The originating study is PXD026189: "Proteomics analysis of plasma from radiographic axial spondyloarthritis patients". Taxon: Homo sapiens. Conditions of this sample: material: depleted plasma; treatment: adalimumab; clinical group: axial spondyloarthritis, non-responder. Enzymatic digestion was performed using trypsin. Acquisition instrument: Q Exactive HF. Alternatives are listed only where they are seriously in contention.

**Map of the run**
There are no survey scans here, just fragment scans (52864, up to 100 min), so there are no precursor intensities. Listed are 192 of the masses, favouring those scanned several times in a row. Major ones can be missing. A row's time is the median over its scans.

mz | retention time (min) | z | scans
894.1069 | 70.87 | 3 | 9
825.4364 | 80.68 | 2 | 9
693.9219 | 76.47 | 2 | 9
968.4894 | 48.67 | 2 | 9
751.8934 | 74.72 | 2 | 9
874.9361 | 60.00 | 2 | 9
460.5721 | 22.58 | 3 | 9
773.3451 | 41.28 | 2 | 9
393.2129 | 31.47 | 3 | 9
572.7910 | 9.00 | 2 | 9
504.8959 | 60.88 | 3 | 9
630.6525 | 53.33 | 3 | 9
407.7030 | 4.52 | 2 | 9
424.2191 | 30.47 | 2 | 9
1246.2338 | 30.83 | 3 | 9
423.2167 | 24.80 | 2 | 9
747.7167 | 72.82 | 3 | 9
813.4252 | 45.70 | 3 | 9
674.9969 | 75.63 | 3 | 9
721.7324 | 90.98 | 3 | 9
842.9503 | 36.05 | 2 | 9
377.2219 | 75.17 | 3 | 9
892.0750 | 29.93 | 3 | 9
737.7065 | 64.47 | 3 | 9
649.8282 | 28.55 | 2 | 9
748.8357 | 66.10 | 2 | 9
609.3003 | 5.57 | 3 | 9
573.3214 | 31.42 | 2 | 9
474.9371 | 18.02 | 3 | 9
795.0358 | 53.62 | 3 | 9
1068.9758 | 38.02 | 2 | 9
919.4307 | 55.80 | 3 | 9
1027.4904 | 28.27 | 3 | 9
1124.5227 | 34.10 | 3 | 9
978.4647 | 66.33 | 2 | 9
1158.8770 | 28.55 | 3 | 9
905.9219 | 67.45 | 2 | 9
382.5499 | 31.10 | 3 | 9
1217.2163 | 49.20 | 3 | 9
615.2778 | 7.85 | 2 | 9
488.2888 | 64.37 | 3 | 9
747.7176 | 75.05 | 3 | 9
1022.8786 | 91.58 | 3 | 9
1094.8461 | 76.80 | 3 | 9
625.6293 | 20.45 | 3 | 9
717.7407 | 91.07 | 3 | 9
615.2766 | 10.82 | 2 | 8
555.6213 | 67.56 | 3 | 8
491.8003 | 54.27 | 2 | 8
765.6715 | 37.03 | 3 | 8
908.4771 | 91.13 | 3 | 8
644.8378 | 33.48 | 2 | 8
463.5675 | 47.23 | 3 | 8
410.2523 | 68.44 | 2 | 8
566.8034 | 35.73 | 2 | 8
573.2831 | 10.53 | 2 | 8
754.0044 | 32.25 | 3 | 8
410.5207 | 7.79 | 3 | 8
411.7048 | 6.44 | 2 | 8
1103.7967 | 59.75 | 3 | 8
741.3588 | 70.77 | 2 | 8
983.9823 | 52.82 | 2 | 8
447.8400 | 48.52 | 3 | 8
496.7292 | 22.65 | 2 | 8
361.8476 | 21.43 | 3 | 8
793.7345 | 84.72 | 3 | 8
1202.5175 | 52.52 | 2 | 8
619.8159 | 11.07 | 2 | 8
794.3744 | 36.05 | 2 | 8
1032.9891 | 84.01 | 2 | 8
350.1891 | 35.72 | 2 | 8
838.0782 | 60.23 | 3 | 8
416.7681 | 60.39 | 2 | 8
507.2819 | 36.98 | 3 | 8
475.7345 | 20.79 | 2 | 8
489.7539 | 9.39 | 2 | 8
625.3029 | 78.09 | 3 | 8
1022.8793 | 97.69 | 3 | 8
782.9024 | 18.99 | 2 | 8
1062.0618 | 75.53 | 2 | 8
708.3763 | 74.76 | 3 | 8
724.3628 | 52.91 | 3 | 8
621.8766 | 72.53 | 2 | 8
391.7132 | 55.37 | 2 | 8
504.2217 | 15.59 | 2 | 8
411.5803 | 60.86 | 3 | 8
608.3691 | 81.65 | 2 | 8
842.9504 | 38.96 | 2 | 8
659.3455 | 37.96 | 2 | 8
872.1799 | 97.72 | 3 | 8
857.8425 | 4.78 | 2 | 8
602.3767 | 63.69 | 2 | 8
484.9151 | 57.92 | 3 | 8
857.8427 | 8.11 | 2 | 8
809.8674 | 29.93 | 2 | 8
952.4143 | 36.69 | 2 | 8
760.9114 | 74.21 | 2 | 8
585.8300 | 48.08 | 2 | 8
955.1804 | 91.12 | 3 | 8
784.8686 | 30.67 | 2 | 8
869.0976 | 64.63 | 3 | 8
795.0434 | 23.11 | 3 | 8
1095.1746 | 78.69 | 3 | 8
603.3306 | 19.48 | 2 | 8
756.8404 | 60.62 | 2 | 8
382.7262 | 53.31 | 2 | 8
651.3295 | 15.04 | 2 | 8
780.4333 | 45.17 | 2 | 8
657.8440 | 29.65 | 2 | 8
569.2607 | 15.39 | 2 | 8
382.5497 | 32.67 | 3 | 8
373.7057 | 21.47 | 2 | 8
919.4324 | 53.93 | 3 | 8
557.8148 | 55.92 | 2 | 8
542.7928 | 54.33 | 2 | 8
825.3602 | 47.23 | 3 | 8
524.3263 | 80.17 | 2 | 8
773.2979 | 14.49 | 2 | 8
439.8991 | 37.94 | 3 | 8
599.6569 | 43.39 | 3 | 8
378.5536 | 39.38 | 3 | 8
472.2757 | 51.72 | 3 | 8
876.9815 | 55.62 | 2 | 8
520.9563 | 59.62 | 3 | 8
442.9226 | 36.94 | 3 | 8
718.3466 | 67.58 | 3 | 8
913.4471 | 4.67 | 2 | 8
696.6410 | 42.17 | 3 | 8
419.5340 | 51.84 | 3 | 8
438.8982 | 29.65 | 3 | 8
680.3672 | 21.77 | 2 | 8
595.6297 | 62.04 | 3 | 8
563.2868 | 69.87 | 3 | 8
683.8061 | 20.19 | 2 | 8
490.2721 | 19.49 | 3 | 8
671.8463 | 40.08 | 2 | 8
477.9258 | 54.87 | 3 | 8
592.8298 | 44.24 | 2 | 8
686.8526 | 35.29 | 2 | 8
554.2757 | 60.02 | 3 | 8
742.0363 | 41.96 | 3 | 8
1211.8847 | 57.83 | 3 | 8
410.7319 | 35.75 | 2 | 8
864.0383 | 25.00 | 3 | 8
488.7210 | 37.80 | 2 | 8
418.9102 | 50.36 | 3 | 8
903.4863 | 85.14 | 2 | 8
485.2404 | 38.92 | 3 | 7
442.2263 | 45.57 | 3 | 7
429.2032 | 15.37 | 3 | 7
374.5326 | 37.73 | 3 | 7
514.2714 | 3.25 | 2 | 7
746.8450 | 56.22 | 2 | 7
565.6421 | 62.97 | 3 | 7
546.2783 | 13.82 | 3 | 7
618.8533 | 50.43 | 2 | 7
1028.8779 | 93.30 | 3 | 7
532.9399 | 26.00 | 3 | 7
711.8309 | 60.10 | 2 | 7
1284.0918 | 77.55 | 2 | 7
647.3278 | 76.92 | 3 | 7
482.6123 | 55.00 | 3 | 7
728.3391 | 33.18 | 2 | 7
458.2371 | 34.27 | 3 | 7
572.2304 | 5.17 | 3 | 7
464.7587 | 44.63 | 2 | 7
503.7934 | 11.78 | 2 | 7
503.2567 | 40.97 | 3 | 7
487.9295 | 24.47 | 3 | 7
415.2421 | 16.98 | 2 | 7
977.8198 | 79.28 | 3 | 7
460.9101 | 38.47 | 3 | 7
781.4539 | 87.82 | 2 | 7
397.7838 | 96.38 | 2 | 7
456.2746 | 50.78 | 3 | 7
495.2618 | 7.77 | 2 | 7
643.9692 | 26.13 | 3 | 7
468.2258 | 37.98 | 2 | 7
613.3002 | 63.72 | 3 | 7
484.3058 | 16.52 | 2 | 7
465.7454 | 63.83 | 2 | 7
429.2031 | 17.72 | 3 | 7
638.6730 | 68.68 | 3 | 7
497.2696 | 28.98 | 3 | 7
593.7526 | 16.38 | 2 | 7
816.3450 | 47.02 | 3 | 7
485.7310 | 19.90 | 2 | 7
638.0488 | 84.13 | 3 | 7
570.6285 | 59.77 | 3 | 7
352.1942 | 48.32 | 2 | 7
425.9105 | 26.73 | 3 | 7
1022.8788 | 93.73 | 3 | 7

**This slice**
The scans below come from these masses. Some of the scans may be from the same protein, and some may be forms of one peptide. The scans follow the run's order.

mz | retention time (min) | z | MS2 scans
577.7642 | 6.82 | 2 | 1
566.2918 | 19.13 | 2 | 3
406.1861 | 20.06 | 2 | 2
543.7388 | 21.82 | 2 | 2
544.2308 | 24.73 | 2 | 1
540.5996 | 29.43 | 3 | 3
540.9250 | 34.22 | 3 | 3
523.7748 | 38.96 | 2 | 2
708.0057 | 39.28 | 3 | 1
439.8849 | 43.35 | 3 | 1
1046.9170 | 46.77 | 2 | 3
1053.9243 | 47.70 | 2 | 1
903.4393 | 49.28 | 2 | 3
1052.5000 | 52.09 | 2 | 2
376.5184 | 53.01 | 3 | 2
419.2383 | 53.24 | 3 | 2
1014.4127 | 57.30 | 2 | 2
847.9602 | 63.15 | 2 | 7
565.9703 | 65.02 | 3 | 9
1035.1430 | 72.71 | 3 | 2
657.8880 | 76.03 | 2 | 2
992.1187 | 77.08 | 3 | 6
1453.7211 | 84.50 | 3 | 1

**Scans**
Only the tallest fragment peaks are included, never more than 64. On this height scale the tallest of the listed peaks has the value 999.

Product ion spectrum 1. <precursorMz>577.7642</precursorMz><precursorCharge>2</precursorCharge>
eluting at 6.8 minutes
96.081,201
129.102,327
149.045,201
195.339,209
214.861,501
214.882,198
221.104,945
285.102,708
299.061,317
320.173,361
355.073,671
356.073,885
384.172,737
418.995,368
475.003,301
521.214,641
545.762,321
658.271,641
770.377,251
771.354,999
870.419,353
Best match: M(ox)HVLHC(cam)Q(deam)GR
Estimated confidence: 95%
Protein: Complement component C7 (C7, P10643)
Fragment assignments: 771.354 -> y6, 221.104 -> b2-64, 384.172 -> b3, 285.102 -> b2, 658.271 -> y5, 521.214 -> y4, 320.173 -> b3-64, 870.419 -> y7, 545.762 -> p-64^2+

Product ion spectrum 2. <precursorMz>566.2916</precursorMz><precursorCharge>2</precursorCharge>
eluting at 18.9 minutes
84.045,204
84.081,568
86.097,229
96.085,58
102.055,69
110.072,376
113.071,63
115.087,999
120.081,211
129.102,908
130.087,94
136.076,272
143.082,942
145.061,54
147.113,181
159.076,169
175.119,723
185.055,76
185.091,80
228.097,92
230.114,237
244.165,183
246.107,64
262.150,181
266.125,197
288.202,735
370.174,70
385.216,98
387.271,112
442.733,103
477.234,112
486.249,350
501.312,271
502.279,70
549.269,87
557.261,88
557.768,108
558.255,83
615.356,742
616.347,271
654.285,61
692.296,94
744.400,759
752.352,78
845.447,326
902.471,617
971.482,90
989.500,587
Best match: AASGTQ(deam)NNVLR
Estimated confidence: 85%
Other contenders: AASGTQN(deam)NVLR (15%)
Protein: Complement component C7 (C7, P10643)
Fragment assignments, assuming the first: 115.087 -> a2, 143.082 -> b2, 744.400 -> y6, 615.356 -> y5, 288.202 -> y2, 175.119 -> y1, 902.471 -> y8, 989.500 -> y9, 486.249 -> y9-18^2+, 845.447 -> y7, 501.312 -> y4, 230.114 -> b3, 86.097 -> imm. L/I, 159.076 -> internal AS, 387.271 -> y3, 442.733 -> y8-18^2+, 228.097 -> internal SGT-18, 971.482 -> y9-18, 370.174 -> b5-18, 246.107 -> internal SGT, 145.061 -> internal SG

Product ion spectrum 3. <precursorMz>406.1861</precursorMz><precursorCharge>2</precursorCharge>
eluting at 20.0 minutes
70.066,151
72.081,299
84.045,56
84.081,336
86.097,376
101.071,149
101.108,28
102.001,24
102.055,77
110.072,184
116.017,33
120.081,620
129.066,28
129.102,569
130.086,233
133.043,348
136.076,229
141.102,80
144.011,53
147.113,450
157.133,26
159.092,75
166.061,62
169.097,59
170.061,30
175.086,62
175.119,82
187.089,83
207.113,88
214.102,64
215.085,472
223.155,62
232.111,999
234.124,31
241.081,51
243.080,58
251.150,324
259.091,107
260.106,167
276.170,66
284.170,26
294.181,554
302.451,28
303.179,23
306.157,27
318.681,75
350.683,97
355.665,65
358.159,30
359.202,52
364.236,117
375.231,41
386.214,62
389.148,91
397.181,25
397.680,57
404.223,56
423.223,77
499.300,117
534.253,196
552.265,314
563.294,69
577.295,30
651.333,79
Best match: none found

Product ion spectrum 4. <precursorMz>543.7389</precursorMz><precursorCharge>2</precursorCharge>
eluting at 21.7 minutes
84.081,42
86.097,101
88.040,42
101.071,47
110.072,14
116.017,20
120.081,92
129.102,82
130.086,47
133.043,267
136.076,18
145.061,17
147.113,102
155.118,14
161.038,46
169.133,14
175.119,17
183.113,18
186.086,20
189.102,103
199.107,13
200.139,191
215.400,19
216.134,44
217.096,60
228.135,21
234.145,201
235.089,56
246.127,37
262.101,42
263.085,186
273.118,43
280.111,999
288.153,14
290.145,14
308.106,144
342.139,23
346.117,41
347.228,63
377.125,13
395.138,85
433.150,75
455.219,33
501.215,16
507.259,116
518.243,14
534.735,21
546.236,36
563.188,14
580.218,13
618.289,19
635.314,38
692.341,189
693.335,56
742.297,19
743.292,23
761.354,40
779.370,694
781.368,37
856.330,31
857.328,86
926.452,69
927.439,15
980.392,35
Best match: C(cam)FSGQC(cam)ISK
Estimated confidence: 99%
Protein: Complement component C7 (C7, P10643)
Fragment assignments: 280.111 -> a2, 779.370 -> y7, 133.043 -> a1, 234.145 -> y2, 692.341 -> y6, 308.106 -> b2, 507.259 -> y4, 147.113 -> y1, 86.097 -> imm. L/I, 120.081 -> imm. F, 395.138 -> b3, 129.102 -> y1-18, 433.150 -> internal SGQC(cam), 347.228 -> y3, 101.071 -> imm. Q, 130.086 -> y1-17, 216.134 -> y2-18, 273.118 -> internal SGQ, 84.081 -> imm. K-17, 346.117 -> internal GQC(cam), 761.354 -> y7-18, 635.314 -> y5, 534.735 -> p-18^2+, 186.086 -> internal GQ, 618.289 -> y5-17, 145.061 -> internal SG, 563.188 -> b5-17, 580.218 -> b5, 377.125 -> b3-18

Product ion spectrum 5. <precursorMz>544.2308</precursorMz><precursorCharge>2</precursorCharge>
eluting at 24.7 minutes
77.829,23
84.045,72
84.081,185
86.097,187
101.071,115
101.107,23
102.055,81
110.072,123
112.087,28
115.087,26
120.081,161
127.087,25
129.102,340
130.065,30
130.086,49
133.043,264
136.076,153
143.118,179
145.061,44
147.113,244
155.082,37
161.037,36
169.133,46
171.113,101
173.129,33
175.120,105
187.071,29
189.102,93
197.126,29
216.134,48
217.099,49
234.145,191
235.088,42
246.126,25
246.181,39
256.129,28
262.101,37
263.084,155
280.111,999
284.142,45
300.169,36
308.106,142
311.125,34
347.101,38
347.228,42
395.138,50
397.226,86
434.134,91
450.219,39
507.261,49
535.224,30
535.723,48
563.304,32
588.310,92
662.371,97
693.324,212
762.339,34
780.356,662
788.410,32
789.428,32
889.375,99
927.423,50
Compared with scan 4, this peptide measures about 0.98 Da heavier. Shared peaks include that scan's b2, b3, y1, y2, y3 and y4. Moved by the same mass: scan 4's y6 to 693.324, y7 to 780.356.
Best match: C(cam)FSGQ(deam)C(cam)ISK
Estimated confidence: 98%
Protein: Complement component C7 (C7, P10643)
Fragment assignments: 280.111 -> a2, 780.356 -> y7, 129.102 -> y1-18, 133.043 -> a1, 147.113 -> y1, 693.324 -> y6, 234.145 -> y2, 86.097 -> imm. L/I, 84.081 -> imm. K-17, 120.081 -> imm. F, 308.106 -> b2, 434.134 -> internal SGQ(deam)C(cam), 927.423 -> y8, 395.138 -> b3, 130.086 -> y1-17, 507.261 -> y4, 535.723 -> p-17^2+, 216.134 -> y2-18, 145.061 -> internal SG, 347.228 -> y3, 347.101 -> internal GQ(deam)C(cam), 762.339 -> y7-18, 535.224 -> p-18^2+, 187.071 -> internal GQ(deam), 101.107 -> imm. K

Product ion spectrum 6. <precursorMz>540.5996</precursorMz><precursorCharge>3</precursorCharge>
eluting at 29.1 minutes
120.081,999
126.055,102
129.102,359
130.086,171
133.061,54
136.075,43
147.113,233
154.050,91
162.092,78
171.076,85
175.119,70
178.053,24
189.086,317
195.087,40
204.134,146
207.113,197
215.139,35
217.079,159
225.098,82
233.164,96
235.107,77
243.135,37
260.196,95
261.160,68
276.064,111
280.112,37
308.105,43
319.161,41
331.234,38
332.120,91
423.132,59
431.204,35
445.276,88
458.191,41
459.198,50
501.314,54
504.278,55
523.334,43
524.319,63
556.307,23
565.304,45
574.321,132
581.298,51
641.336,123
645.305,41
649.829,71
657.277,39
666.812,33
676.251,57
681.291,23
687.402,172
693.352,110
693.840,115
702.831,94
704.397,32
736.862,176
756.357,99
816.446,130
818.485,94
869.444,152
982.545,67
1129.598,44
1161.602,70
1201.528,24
Best match: FSSHGC(cam)KELENALK
Estimated confidence: 99%
Protein: Complement component C7 (C7, P10643)
Fragment assignments: 120.081 -> imm. F, 129.102 -> y1-18, 147.113 -> y1, 207.113 -> a2, 736.862 -> y13^2+, 687.402 -> y6, 130.086 -> y1-17, 574.321 -> y5, 816.446 -> y7, 693.352 -> y12^2+, 260.196 -> y2, 445.276 -> y4, 225.098 -> internal SH, 235.107 -> b2, 649.829 -> y11^2+, 1161.602 -> y10, 676.251 -> b6, 581.298 -> y10^2+, 459.198 -> b4, 458.191 -> b8-18^2+, 195.087 -> internal HG, 331.234 -> y3, 243.135 -> internal EL, 431.204 -> a4, 215.139 -> internal EL-28, 556.307 -> y5-18
Another precursor seems to contribute: SEDC(cam)FILDHGKDGK, 3+, precursor 540.92. Ions: 204.134 -> y2, 319.161 -> y3, 504.278 -> y5, 641.336 -> y6, 869.444 -> y8, 1129.598 -> y10

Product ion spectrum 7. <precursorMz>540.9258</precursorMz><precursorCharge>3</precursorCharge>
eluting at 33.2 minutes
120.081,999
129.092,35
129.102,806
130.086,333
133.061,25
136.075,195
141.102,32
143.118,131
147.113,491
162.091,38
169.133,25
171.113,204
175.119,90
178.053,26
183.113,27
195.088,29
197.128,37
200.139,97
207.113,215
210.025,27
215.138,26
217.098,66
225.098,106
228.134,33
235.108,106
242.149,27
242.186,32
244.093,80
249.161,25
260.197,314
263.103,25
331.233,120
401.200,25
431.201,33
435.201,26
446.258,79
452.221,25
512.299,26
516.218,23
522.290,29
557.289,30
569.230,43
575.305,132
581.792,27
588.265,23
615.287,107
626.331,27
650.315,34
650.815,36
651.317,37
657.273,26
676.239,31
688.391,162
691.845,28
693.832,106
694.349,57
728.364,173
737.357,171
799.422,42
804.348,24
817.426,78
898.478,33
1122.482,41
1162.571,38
Against scan 6, the neutral mass is about 0.98 Da heavier. Shared peaks include that scan's b2, b6, y1, y2 and y3. Shifted by that mass: that scan's y4 to 446.258, y5 to 575.305, y6 to 688.391, y7 to 817.426, y10 to 1162.571.
Best match: FSSHGC(cam)KELEN(deam)ALK
Estimated confidence: 99%
Protein: Complement component C7 (C7, P10643)
Fragment assignments: 120.081 -> imm. F, 129.102 -> y1-18, 147.113 -> y1, 130.086 -> y1-17, 260.197 -> y2, 207.113 -> a2, 737.357 -> y13^2+, 688.391 -> y6, 575.305 -> y5, 331.233 -> y3, 235.108 -> b2, 225.098 -> internal SH, 693.832 -> y12^2+, 446.258 -> y4, 817.426 -> y7, 217.098 -> b2-18, 799.422 -> y7-18, 1162.571 -> y10, 651.317 -> y11^2+ 2nd isotope, 650.815 -> y11^2+ isotope, 650.315 -> y11^2+, 242.186 -> y2-18, 676.239 -> b6, 557.289 -> y5-18, 195.088 -> internal HG, 581.792 -> y10^2+, 804.348 -> b7, 516.218 -> b5, 588.265 -> b10^2+

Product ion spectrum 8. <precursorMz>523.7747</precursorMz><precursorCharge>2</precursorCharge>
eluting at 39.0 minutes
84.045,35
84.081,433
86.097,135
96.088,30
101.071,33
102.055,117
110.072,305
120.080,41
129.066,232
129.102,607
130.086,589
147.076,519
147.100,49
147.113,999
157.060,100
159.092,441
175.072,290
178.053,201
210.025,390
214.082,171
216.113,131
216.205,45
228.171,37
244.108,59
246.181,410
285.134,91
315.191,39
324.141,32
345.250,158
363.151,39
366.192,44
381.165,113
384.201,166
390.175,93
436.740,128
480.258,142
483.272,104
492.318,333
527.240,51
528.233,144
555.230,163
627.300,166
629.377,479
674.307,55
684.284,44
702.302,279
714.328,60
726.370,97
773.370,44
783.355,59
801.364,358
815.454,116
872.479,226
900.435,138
Best match: SSGWHFVVK
Estimated confidence: 99%
Protein: Complement component C7 (C7, P10643)
Fragment assignments: 147.113 -> y1, 129.102 -> y1-18, 130.086 -> y1-17, 147.076 -> a2, 629.377 -> y5, 159.092 -> imm. W, 84.081 -> imm. K-17, 246.181 -> y2, 801.364 -> b7, 492.318 -> y4, 110.072 -> imm. H, 175.072 -> b2, 702.302 -> b6, 872.479 -> y7, 214.082 -> b3-18, 384.201 -> internal HFV, 555.230 -> b5, 345.250 -> y3, 528.233 -> internal GWHF, 480.258 -> y8^2+, 900.435 -> b8, 216.113 -> internal GW-28, 436.740 -> y7^2+, 815.454 -> y6, 381.165 -> internal GWH, 483.272 -> internal HFVV, 157.060 -> b2-18, 285.134 -> internal HF, 783.355 -> b7-18, 244.108 -> internal GW, 674.307 -> a6, 773.370 -> a7, 684.284 -> b6-18, 120.080 -> imm. F, 315.191 -> y5^2+, 228.171 -> y2-18

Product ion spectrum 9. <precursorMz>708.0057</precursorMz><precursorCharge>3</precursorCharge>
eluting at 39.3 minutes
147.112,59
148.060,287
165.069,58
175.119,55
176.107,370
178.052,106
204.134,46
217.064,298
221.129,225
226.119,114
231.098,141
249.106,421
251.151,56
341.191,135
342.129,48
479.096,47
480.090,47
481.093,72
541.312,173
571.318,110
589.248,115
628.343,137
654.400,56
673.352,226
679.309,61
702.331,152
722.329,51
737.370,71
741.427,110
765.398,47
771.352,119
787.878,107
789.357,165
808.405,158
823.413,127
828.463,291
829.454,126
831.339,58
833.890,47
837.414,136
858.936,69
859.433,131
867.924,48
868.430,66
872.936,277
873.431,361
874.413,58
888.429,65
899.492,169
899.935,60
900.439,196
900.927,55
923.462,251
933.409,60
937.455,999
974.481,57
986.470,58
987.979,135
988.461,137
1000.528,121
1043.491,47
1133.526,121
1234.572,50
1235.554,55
Best match: C(cam)RGQSISVTSIRPC(cam)AAETQ(deam)
Estimated confidence: 99%
Protein: Complement component C7 (C7, P10643)
Fragment assignments: 937.455 -> b17^2+, 249.106 -> y2, 873.431 -> b16^2+ isotope, 148.060 -> y1, 872.936 -> b16^2+, 673.352 -> b12^2+, 789.357 -> b7, 702.331 -> b6, 231.098 -> y2-18, 837.414 -> b15^2+, 987.979 -> b18^2+, 1133.526 -> y10, 771.352 -> b7-18, 589.248 -> b5, 888.429 -> b8, 933.409 -> y8, 1234.572 -> y11

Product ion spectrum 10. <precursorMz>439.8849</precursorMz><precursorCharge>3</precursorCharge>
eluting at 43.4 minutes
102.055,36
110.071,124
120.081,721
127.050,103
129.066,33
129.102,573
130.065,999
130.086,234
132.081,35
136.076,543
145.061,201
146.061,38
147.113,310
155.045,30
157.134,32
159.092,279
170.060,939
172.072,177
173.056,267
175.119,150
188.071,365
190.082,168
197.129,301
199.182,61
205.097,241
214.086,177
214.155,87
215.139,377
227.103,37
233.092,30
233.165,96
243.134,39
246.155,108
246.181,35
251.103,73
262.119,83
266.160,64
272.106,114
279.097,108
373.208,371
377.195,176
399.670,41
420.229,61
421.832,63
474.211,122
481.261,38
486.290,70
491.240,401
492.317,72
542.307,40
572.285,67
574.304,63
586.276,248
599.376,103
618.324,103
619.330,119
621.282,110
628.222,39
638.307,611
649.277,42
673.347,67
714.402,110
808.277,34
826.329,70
Best match: unassigned

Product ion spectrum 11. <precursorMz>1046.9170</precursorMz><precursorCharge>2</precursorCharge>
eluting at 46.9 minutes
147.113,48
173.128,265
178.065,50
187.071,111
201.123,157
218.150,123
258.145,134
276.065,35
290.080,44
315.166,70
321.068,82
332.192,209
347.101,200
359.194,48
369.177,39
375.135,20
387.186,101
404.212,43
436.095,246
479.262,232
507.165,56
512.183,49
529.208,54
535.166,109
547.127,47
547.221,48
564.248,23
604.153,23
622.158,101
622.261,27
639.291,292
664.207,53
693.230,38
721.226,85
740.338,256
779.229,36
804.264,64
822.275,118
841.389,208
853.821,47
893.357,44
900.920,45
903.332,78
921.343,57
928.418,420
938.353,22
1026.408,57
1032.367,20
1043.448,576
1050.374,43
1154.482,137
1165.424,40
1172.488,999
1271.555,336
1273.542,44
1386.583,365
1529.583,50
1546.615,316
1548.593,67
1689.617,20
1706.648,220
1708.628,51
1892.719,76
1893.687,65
Best match: SLGEC(cam)C(cam)DVEDSTTC(cam)FNAK
Estimated confidence: 99%
Protein: Vitamin D-binding protein (GC, P02774)
Fragment assignments: 1172.488 -> y10, 1043.448 -> y9, 928.418 -> y8, 1386.583 -> y12, 1271.555 -> y11, 1546.615 -> y13, 639.291 -> y5, 173.128 -> a2, 740.338 -> y6, 436.095 -> internal C(cam)C(cam)D, 479.262 -> y4, 1706.648 -> y14, 332.192 -> y3, 841.389 -> y7, 347.101 -> internal GEC(cam), 201.123 -> b2, 1154.482 -> y10-18, 258.145 -> b3, 218.150 -> y2, 822.275 -> b7, 187.071 -> internal GE, 535.166 -> internal C(cam)C(cam)DV, 387.186 -> b4, 321.068 -> internal C(cam)C(cam), 903.332 -> b8-18, 1892.719 -> y16, 315.166 -> y3-17, 804.264 -> b7-18, 1026.408 -> y9-17, 921.343 -> b8, 529.208 -> b5-18, 1529.583 -> y13-17, 547.221 -> b5, 359.194 -> a4, 147.113 -> y1, 853.821 -> y14^2+, 290.080 -> internal EC(cam), 1165.424 -> b10, 369.177 -> b4-18, 276.065 -> internal C(cam)D, 622.261 -> y5-17, 938.353 -> y16-17^2+, 375.135 -> internal C(cam)DV, 1032.367 -> b9-18, 1689.617 -> y14-17

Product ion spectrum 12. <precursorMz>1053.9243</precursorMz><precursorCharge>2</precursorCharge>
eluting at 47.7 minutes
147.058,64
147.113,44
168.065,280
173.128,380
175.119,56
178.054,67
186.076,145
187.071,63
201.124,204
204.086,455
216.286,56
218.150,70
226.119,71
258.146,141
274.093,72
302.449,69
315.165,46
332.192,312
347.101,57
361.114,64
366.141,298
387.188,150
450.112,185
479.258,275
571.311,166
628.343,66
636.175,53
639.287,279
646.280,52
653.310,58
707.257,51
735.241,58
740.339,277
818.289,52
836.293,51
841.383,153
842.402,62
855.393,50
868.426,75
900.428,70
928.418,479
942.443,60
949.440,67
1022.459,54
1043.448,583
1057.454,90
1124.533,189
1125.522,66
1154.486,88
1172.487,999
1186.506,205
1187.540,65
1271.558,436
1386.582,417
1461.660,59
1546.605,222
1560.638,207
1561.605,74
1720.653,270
Best match: unknown

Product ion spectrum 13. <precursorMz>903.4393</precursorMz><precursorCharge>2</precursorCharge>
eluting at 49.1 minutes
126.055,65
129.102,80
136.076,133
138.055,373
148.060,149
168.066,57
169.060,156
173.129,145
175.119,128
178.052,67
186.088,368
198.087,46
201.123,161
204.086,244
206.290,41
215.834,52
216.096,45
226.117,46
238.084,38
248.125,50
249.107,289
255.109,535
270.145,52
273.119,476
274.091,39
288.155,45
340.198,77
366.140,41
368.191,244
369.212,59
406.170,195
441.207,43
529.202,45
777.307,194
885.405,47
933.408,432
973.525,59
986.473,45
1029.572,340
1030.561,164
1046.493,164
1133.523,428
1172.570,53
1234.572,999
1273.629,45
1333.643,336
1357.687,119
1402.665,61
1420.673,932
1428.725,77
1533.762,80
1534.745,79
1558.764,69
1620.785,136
Relative to scan 9, this peptide measures about 316.13 Da lighter. The peaks in common include scan 9's y1, y2, y8, y10 and y11. Moved by the same mass: that scan's b5 to 273.119 (b3 here).
Best match: GQSISVTSIRPC(cam)AAETQ(deam)
Estimated confidence: 99%
Protein: Complement component C7 (C7, P10643)
Fragment assignments: 1234.572 -> y11, 1420.673 -> y13, 255.109 -> b3-18, 273.119 -> b3, 933.408 -> y8, 1133.523 -> y10, 186.088 -> b2, 1029.572 -> b10, 1333.643 -> y12, 249.107 -> y2, 368.191 -> b4-18, 777.307 -> y7, 1046.493 -> y9, 201.123 -> internal SI, 169.060 -> b2-17, 148.060 -> y1, 173.129 -> internal SI-28, 1620.785 -> y15, 1357.687 -> b13, 1533.762 -> y14, 1428.725 -> b14, 1402.665 -> y13-18, 270.145 -> internal SIS-18, 198.087 -> internal QS-18, 288.155 -> internal SIS, 216.096 -> internal QS

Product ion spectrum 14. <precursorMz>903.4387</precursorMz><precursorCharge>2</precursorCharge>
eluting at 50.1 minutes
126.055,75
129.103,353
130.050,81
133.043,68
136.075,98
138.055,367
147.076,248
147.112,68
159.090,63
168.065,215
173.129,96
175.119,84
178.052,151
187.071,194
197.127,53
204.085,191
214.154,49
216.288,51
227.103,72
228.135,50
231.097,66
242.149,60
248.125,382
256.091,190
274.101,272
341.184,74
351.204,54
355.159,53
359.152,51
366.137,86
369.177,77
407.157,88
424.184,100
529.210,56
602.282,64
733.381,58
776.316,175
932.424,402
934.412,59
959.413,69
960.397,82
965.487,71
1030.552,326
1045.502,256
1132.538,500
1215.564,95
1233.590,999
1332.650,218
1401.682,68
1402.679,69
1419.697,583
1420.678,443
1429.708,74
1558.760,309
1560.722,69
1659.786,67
Best match: GQ(deam)SISVTSIRPC(cam)AAETQ
Estimated confidence: 98%
Protein: Complement component C7 (C7, P10643)
Fragment assignments: 1233.590 -> y11, 1419.697 -> y13, 1132.538 -> y10, 932.424 -> y8, 248.125 -> y2, 1030.552 -> b10, 1558.760 -> b15, 274.101 -> b3, 1045.502 -> y9, 147.076 -> y1, 1332.650 -> y12, 187.071 -> b2, 256.091 -> b3-18, 776.316 -> y7, 1215.564 -> y11-18, 130.050 -> y1-17, 369.177 -> b4-18, 1429.708 -> b14, 1402.679 -> y13-17, 133.043 -> imm. C(cam), 1401.682 -> y13-18, 1659.786 -> b16, 231.097 -> y2-17, 529.210 -> internal PC(cam)AAE, 359.152 -> y3-18

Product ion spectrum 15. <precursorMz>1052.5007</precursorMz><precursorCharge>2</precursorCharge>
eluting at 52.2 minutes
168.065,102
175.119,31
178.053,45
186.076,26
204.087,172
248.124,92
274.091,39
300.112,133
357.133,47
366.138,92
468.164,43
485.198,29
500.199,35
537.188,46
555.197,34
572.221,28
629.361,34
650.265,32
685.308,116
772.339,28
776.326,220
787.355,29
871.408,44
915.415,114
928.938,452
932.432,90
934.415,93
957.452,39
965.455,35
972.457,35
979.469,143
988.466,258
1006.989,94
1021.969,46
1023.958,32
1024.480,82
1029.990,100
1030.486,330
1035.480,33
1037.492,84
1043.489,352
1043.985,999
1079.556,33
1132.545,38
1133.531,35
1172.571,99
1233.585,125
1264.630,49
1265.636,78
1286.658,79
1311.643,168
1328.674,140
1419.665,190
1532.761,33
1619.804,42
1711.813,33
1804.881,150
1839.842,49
Compared with scan 14, the neutral mass is about 298.12 Da heavier. Recurring here: scan 14's y2, y7, y8, y10 and y11. Moved by the same mass: scan 14's b2 to 485.198 (b4 here), b3 to 572.221 (b5 here), b10 to 1328.674 (b12 here).
Best match: C(pyrocam)RGQSISVTSIRPC(cam)AAETQ
Estimated confidence: 75%
Protein: Complement component C7 (C7, P10643), if the peptide is right
Fragment assignments: 1043.985 -> p-17^2+, 928.938 -> b17^2+, 1043.489 -> p-18^2+, 776.326 -> y7, 1311.643 -> b12-17, 1804.881 -> y17, 979.469 -> b18^2+, 1328.674 -> b12, 300.112 -> b2, 1233.585 -> y11, 685.308 -> b6, 1172.571 -> b11, 248.124 -> y2, 932.432 -> y8, 1839.842 -> b17-17, 357.133 -> b3, 871.408 -> b8, 468.164 -> b4-17, 1619.804 -> y15, 1132.545 -> y10, 972.457 -> b9, 555.197 -> b5-17, 1532.761 -> y14, 485.198 -> b4, 772.339 -> b7, 572.221 -> b5

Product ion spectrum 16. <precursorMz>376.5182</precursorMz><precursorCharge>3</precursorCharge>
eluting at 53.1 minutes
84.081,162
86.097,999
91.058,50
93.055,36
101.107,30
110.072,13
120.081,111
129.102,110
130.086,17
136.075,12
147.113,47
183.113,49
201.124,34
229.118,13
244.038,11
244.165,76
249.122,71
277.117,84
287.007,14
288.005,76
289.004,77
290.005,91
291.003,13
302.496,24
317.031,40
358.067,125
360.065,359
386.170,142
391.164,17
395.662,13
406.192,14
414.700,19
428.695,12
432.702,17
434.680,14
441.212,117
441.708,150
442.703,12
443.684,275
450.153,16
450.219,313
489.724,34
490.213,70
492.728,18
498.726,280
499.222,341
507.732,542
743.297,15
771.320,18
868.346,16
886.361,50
Best match: LKDMNYSEK
Estimated confidence: 95%
Protein: Cilia- and flagella-associated protein 57 (CFAP57, Q96MR6)
Fragment assignments: 86.097 -> imm. L/I, 507.732 -> y8^2+, 499.222 -> y8-17^2+, 498.726 -> y8-18^2+, 443.684 -> y7^2+, 84.081 -> imm. K-17, 386.170 -> y6^2+, 129.102 -> y1-18, 886.361 -> y7, 147.113 -> y1, 101.107 -> imm. K, 130.086 -> y1-17, 868.346 -> y7-18, 434.680 -> y7-18^2+, 136.075 -> imm. Y

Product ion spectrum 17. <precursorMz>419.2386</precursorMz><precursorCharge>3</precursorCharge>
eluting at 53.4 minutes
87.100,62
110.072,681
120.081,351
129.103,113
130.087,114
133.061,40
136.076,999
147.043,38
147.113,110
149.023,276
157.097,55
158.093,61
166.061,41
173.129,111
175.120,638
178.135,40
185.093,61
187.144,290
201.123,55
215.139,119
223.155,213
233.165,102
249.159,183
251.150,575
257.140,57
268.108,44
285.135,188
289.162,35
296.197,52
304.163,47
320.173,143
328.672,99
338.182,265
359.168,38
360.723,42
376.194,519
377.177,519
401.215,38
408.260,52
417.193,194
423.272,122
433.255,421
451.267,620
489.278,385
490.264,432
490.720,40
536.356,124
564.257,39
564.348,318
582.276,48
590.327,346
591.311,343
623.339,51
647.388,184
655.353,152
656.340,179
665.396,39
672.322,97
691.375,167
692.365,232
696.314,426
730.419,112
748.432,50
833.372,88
Best match: HLSLLTTLSN(deam)R
Estimated confidence: 65%
Other contenders: HLSLLTTLSNR with an M+1 precursor (20%)
Protein: Vitamin D-binding protein (GC, P02774)
Fragment assignments, assuming the first: 110.072 -> imm. H, 175.120 -> y1, 451.267 -> b4, 251.150 -> b2, 377.177 -> y3, 490.264 -> y4, 433.255 -> b4-18, 591.311 -> y5, 564.348 -> b5, 187.144 -> internal LT-28, 338.182 -> b3, 692.365 -> y6, 223.155 -> a2, 647.388 -> b6-18, 320.173 -> b3-18, 536.356 -> a5, 423.272 -> a4, 215.139 -> internal LT, 173.129 -> internal LS-28, 158.093 -> y1-17, 201.123 -> internal LS, 748.432 -> b7-18, 665.396 -> b6, 359.168 -> y3-18

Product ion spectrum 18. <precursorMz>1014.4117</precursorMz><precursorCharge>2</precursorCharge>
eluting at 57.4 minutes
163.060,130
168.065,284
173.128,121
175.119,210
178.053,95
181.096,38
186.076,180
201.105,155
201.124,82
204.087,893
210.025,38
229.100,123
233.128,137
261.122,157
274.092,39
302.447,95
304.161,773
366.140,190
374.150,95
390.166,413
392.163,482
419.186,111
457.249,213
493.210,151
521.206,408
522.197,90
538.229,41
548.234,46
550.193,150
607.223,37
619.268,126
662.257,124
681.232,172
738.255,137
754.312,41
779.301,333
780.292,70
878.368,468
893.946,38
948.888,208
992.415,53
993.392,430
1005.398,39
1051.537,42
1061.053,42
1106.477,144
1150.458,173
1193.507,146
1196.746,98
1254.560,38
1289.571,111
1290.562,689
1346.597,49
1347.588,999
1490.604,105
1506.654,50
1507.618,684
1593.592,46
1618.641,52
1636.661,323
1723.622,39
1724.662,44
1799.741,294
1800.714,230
Best match: MPYEC(cam)GPSLDVC(cam)AQ(deam)DER
Estimated confidence: 99%
Protein: Complement component C7 (C7, P10643)
Fragment assignments: 1347.588 -> y12, 304.161 -> y2, 1290.562 -> y11, 1507.618 -> y13, 392.163 -> b3, 878.368 -> y7, 993.392 -> y8, 390.166 -> internal PYE, 521.206 -> b4, 779.301 -> y6, 1636.661 -> y14, 1799.741 -> y15, 175.119 -> y1, 948.888 -> y16^2+, 1150.458 -> b10, 681.232 -> b5, 261.122 -> internal PY, 201.105 -> a2, 493.210 -> a4, 550.193 -> internal PYEC(cam), 1193.507 -> y10, 1106.477 -> y9, 233.128 -> internal PY-28, 738.255 -> b6, 619.268 -> y5, 229.100 -> b2, 173.128 -> internal SL-28, 419.186 -> y3, 1490.604 -> y13-17, 374.150 -> b3-18, 201.124 -> internal SL, 1618.641 -> y14-18, 548.234 -> y4, 1724.662 -> b15, 754.312 -> y13^2+, 1005.398 -> p-18^2+

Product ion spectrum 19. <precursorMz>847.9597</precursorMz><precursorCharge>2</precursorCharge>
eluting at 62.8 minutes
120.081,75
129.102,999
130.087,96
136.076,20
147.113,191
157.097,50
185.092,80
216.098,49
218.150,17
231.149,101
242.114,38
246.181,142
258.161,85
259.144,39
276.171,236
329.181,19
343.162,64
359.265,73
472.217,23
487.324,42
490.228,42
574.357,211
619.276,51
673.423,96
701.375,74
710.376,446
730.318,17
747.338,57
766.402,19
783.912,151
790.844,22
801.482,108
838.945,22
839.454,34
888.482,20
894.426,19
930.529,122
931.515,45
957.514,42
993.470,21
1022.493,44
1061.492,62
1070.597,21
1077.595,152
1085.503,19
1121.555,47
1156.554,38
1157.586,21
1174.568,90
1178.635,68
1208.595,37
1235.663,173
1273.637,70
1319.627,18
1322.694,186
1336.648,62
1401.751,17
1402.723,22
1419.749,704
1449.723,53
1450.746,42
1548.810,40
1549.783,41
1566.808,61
Best match: KFPSGTFEQVSQLVK
Estimated confidence: 99%
Protein: Vitamin D-binding protein (GC, P02774)
Fragment assignments: 129.102 -> y1-18, 1419.749 -> y13, 710.376 -> y13^2+, 276.171 -> b2, 574.357 -> y5, 147.113 -> y1, 1322.694 -> y12, 1235.663 -> y11, 1077.595 -> y9, 783.912 -> y14^2+, 246.181 -> y2, 930.529 -> y8, 801.482 -> y7, 673.423 -> y6, 130.087 -> y1-17, 258.161 -> b2-18, 185.092 -> internal PS, 120.081 -> imm. F, 701.375 -> y13-18^2+, 359.265 -> y3, 1178.635 -> y10, 343.162 -> internal PSGT, 1336.648 -> b12, 1566.808 -> y14, 1449.723 -> b13, 619.276 -> internal PSGTFE, 157.097 -> internal PS-28, 216.098 -> internal SQ, 1121.555 -> b10, 1022.493 -> b9, 487.324 -> y4, 490.228 -> internal PSGTF, 1549.783 -> y14-17, 1548.810 -> b14, 259.144 -> b2-17, 242.114 -> internal PSG, 1208.595 -> b11, 839.454 -> p-17^2+, 838.945 -> p-18^2+, 1402.723 -> y13-17, 894.426 -> b8, 329.181 -> internal SQL, 1319.627 -> b12-17

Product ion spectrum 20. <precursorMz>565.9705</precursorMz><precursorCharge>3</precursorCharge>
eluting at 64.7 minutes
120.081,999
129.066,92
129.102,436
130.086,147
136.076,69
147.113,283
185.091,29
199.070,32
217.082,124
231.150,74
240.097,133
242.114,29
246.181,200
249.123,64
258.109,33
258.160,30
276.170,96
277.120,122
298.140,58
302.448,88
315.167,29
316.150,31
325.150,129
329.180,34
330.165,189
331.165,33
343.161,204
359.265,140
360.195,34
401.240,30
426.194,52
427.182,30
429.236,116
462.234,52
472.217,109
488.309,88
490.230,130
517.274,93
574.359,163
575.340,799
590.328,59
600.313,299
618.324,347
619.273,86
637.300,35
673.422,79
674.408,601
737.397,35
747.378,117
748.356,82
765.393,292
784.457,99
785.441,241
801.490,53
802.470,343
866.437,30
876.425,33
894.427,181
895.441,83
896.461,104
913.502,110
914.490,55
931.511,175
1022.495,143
Against scan 19, the neutral mass is about 0.98 Da heavier. Shared peaks include that scan's b2, b8, b9, y1, y2 and y3. Shifted by that mass: that scan's y4 to 488.309, y5 to 575.340, y6 to 674.408, y7 to 802.470, y8 to 931.511.
Best match: KFPSGTFEQVSQ(deam)LVK
Estimated confidence: 99%
Protein: Vitamin D-binding protein (GC, P02774)
Fragment assignments: 120.081 -> imm. F, 575.340 -> y5, 674.408 -> y6, 129.102 -> y1-18, 618.324 -> b6, 802.470 -> y7, 600.313 -> b6-18, 765.393 -> b7, 147.113 -> y1, 785.441 -> y7-17, 343.161 -> internal PSGT, 246.181 -> y2, 330.165 -> internal SQ(deam)L, 894.427 -> b8, 931.511 -> y8, 130.086 -> y1-17, 1022.495 -> b9, 359.265 -> y3, 240.097 -> internal EQ-18, 490.230 -> internal PSGTF, 217.082 -> internal SQ(deam), 277.120 -> internal FE, 747.378 -> b7-18, 429.236 -> internal VSQ(deam)L, 913.502 -> y8-18, 784.457 -> y7-18, 276.170 -> b2, 517.274 -> b5, 488.309 -> y4, 619.273 -> internal PSGTFE, 249.123 -> internal TF, 590.328 -> a6, 298.140 -> internal VSQ(deam)-18, 914.490 -> y8-17, 737.397 -> a7, 258.109 -> internal EQ, 876.425 -> b8-18, 199.070 -> internal SQ(deam)-18, 316.150 -> internal VSQ(deam), 258.160 -> b2-18, 866.437 -> a8, 315.167 -> internal QVS, 242.114 -> internal PSG, 185.091 -> internal PS

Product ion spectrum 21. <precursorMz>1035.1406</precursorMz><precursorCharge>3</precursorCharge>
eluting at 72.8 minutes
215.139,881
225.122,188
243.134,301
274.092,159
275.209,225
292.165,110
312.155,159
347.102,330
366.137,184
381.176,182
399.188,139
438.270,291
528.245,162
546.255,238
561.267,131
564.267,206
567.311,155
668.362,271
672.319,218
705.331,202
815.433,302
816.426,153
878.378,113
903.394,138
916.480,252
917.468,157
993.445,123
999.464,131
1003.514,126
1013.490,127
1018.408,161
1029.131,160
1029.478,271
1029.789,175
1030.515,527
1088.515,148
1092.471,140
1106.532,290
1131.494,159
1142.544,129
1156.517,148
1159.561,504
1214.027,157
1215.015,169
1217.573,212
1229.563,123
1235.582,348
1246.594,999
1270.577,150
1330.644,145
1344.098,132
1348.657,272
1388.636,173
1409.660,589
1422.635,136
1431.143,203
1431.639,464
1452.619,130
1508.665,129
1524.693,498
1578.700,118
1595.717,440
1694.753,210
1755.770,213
Best match: ELSSFIDKGQ(deam)ELC(cam)ADYSENTFTEYKK
Estimated confidence: 95%
Protein: Vitamin D-binding protein (GC, P02774)
Fragment assignments: 1246.594 -> y10, 215.139 -> a2, 1409.660 -> y11, 1030.515 -> y8, 1159.561 -> y9, 1524.693 -> y12, 1431.639 -> y24^2+ isotope, 1595.717 -> y13, 1235.582 -> b11, 347.102 -> internal C(cam)AD, 815.433 -> y6, 243.134 -> b2, 438.270 -> y3, 1106.532 -> b10, 1348.657 -> b12, 1029.478 -> p-17^3+, 668.362 -> y5, 916.480 -> y7, 546.255 -> b5-18, 275.209 -> y2, 1755.770 -> y14, 1217.573 -> b11-18, 1694.753 -> b15, 564.267 -> b5, 1431.143 -> y24^2+, 705.331 -> y11^2+, 225.122 -> b2-18, 1029.131 -> p-18^3+, 312.155 -> b3-18, 1214.027 -> y20^2+, 567.311 -> y4, 1270.577 -> y21^2+, 1156.517 -> y19^2+, 1088.515 -> b10-18, 1330.644 -> b12-18, 1092.471 -> y18^2+, 399.188 -> b4-18, 1422.635 -> y24-17^2+, 1344.098 -> y22^2+, 1508.665 -> b13, 1142.544 -> y9-17, 1013.490 -> y8-17, 1229.563 -> y10-17, 1578.700 -> y13-17, 878.378 -> y14^2+, 292.165 -> internal YK

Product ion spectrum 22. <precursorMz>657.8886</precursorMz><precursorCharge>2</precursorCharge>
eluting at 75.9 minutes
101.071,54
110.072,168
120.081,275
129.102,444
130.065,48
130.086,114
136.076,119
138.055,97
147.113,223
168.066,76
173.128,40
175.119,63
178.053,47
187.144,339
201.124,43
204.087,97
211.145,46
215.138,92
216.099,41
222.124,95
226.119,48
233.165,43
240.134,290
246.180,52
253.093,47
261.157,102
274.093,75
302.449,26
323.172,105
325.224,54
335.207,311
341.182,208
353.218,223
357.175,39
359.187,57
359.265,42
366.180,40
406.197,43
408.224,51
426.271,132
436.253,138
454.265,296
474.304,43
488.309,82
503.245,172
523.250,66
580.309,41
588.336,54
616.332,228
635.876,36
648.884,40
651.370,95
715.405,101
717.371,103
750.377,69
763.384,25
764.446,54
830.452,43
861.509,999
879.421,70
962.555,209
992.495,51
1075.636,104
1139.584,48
Best match: (pyro)-QKLTPLYELVK
Estimated confidence: 99%
Protein: Complement component C7 (C7, P10643)
Fragment assignments: 861.509 -> y7, 129.102 -> y1-18, 335.207 -> b3-18, 454.265 -> b4, 240.134 -> b2, 616.332 -> internal PLYEL, 147.113 -> y1, 353.218 -> b3, 962.555 -> y8, 436.253 -> b4-18, 426.271 -> a4, 136.076 -> imm. Y, 130.086 -> y1-17, 1075.636 -> y9, 715.405 -> internal PLYELV, 222.124 -> b2-18, 651.370 -> y5, 488.309 -> y4, 101.071 -> imm. Q, 325.224 -> a3, 246.180 -> y2, 211.145 -> internal PL, 406.197 -> internal LYE, 359.265 -> y3, 648.884 -> p-18^2+
Another precursor seems to contribute: TIHDLHLFIENIDFNK, 3+, precursor 657.01. Ions: 215.138 -> b2, 261.157 -> y2, 408.224 -> y3, 523.250 -> y4, 580.309 -> b5, 717.371 -> b6, 750.377 -> y6, 830.452 -> b7, 879.421 -> y7

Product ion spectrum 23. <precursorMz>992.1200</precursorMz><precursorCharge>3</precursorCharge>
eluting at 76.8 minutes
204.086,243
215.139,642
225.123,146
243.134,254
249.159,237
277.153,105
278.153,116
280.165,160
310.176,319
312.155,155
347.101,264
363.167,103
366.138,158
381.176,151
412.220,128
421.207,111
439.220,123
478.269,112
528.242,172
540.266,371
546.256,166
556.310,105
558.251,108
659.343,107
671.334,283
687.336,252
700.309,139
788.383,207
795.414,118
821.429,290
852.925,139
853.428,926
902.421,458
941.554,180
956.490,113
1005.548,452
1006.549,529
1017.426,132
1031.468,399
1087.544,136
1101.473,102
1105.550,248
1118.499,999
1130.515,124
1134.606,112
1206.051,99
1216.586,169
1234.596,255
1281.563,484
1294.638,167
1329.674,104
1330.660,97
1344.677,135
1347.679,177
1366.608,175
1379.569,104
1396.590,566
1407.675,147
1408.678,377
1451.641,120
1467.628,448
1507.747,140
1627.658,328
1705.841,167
Best match: ELSSFIDKGQELC(cam)ADYSENTFTEYK
Estimated confidence: 99%
Protein: Vitamin D-binding protein (GC, P02774)
Fragment assignments: 1118.499 -> y9, 215.139 -> a2, 1396.590 -> y11, 1281.563 -> y10, 902.421 -> y7, 1467.628 -> y12, 1031.468 -> y8, 540.266 -> y4, 1627.658 -> y13, 310.176 -> y2, 347.101 -> internal C(cam)AD, 1234.596 -> b11, 243.134 -> b2, 687.336 -> y5, 1105.550 -> b10, 788.383 -> y6, 1347.679 -> b12, 1366.608 -> y23^2+, 1216.586 -> b11-18, 546.256 -> b5-18, 312.155 -> b3-18, 225.123 -> b2-18, 1087.544 -> b10-18, 439.220 -> y3, 421.207 -> y3-18, 659.343 -> b6-18, 1329.674 -> b12-18, 1379.569 -> y11-17, 363.167 -> internal NTF, 1101.473 -> y9-17, 1330.660 -> b12-17
Another precursor seems to contribute: IYPTVNC(cam)QPLGM(ox)ISLMK, 2+, precursor 991.00. Ions: 277.153 -> b2, 278.153 -> y2, 478.269 -> y4, 795.414 -> y7, 1005.548 -> y9, 1407.675 -> y12

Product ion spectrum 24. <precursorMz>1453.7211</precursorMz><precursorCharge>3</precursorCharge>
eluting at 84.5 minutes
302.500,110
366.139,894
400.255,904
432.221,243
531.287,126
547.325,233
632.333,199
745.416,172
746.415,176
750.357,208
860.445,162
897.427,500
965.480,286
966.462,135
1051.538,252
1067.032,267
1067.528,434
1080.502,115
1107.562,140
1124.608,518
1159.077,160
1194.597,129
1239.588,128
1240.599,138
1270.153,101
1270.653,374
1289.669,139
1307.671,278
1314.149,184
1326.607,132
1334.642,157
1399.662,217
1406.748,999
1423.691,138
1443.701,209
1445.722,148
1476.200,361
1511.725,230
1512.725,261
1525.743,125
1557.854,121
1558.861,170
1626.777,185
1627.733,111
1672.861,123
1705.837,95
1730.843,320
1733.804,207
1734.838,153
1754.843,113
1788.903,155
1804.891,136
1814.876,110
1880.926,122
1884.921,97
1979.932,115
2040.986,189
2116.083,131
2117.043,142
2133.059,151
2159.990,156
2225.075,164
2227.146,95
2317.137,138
Best match: LLEPHC(cam)FPLSLVPTEFC(cam)PSPPALKDGFVQDEGTMFPVGK with an M+2 precursor
Estimated confidence: 90%
Protein: Complement component C7 (C7, P10643)
Fragment assignments: 1406.748 -> b12, 400.255 -> y4, 897.427 -> b7, 1067.528 -> y20^2+ isotope, 1476.200 -> y27^2+, 1730.843 -> y32^2+, 965.480 -> y9, 1307.671 -> b11, 1067.032 -> y20^2+, 1512.725 -> y14 isotope, 432.221 -> internal GFVQ, 547.325 -> y5, 1511.725 -> y14, 1443.701 -> b26-17^2+, 750.357 -> b6, 2040.986 -> b17, 2225.075 -> b19, 1159.077 -> y22^2+, 1334.642 -> y36^3+, 2133.059 -> y20, 1107.562 -> b9, 1289.669 -> b11-18, 2317.137 -> y22, 1423.691 -> b25^2+, 1194.597 -> b10, 1525.743 -> b27^2+, 1080.502 -> y10, 1754.843 -> y16

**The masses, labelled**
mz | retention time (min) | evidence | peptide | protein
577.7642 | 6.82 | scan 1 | M(ox)HVLHC(cam)Q(deam)GR | C7
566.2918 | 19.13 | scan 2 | AASGTQ(deam)NNVLR (site uncertain) | C7
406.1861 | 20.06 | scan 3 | unlabelled | -
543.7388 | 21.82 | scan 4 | C(cam)FSGQC(cam)ISK | C7
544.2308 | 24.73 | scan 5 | C(cam)FSGQ(deam)C(cam)ISK | C7
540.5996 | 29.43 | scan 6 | FSSHGC(cam)KELENALK | C7
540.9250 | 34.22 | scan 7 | FSSHGC(cam)KELEN(deam)ALK | C7
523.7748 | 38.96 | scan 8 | SSGWHFVVK | C7
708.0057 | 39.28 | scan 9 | C(cam)RGQSISVTSIRPC(cam)AAETQ(deam) | C7
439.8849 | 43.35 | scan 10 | unlabelled | -
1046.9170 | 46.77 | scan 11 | SLGEC(cam)C(cam)DVEDSTTC(cam)FNAK | GC
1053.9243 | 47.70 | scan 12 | unlabelled | -
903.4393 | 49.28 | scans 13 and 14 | GQSISVTSIRPC(cam)AAETQ(deam) | C7
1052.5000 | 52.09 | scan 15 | C(pyrocam)RGQSISVTSIRPC(cam)AAETQ (uncertain) | C7, if the peptide is right
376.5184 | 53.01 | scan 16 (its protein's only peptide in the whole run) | LKDMNYSEK | CFAP57 (rests on one peptide)
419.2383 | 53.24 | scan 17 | HLSLLTTLSN(deam)R (uncertain) | GC
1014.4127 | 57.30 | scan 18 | MPYEC(cam)GPSLDVC(cam)AQ(deam)DER | C7
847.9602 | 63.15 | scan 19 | KFPSGTFEQVSQLVK | GC
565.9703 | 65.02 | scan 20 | KFPSGTFEQVSQ(deam)LVK | GC
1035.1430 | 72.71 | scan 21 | ELSSFIDKGQ(deam)ELC(cam)ADYSENTFTEYKK | GC
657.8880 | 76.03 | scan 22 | (pyro)-QKLTPLYELVK | C7
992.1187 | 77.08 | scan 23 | ELSSFIDKGQELC(cam)ADYSENTFTEYK | GC
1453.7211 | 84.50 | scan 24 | LLEPHC(cam)FPLSLVPTEFC(cam)PSPPALKDGFVQDEGTMFPVGK with an M+2 precursor | C7

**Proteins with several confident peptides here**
- Scans 1, 2, 4, 5, 6, 7, 8, 9, 13, 14, 18, 22 and 24: 10 peptides of Complement component C7 (C7, P10643). These scans cover residues 91-99, 339-372, 419-429, 555-593, 717-733, 745-753 and 825-843 of its 843 residues. Scan 15 may belong here too.
- Scans 11, 17, 19, 20, 21 and 23: 5 peptides of Vitamin D-binding protein (GC, P02774). These scans cover residues 51-65, 208-218, 371-388 and 395-420 of its 474 residues.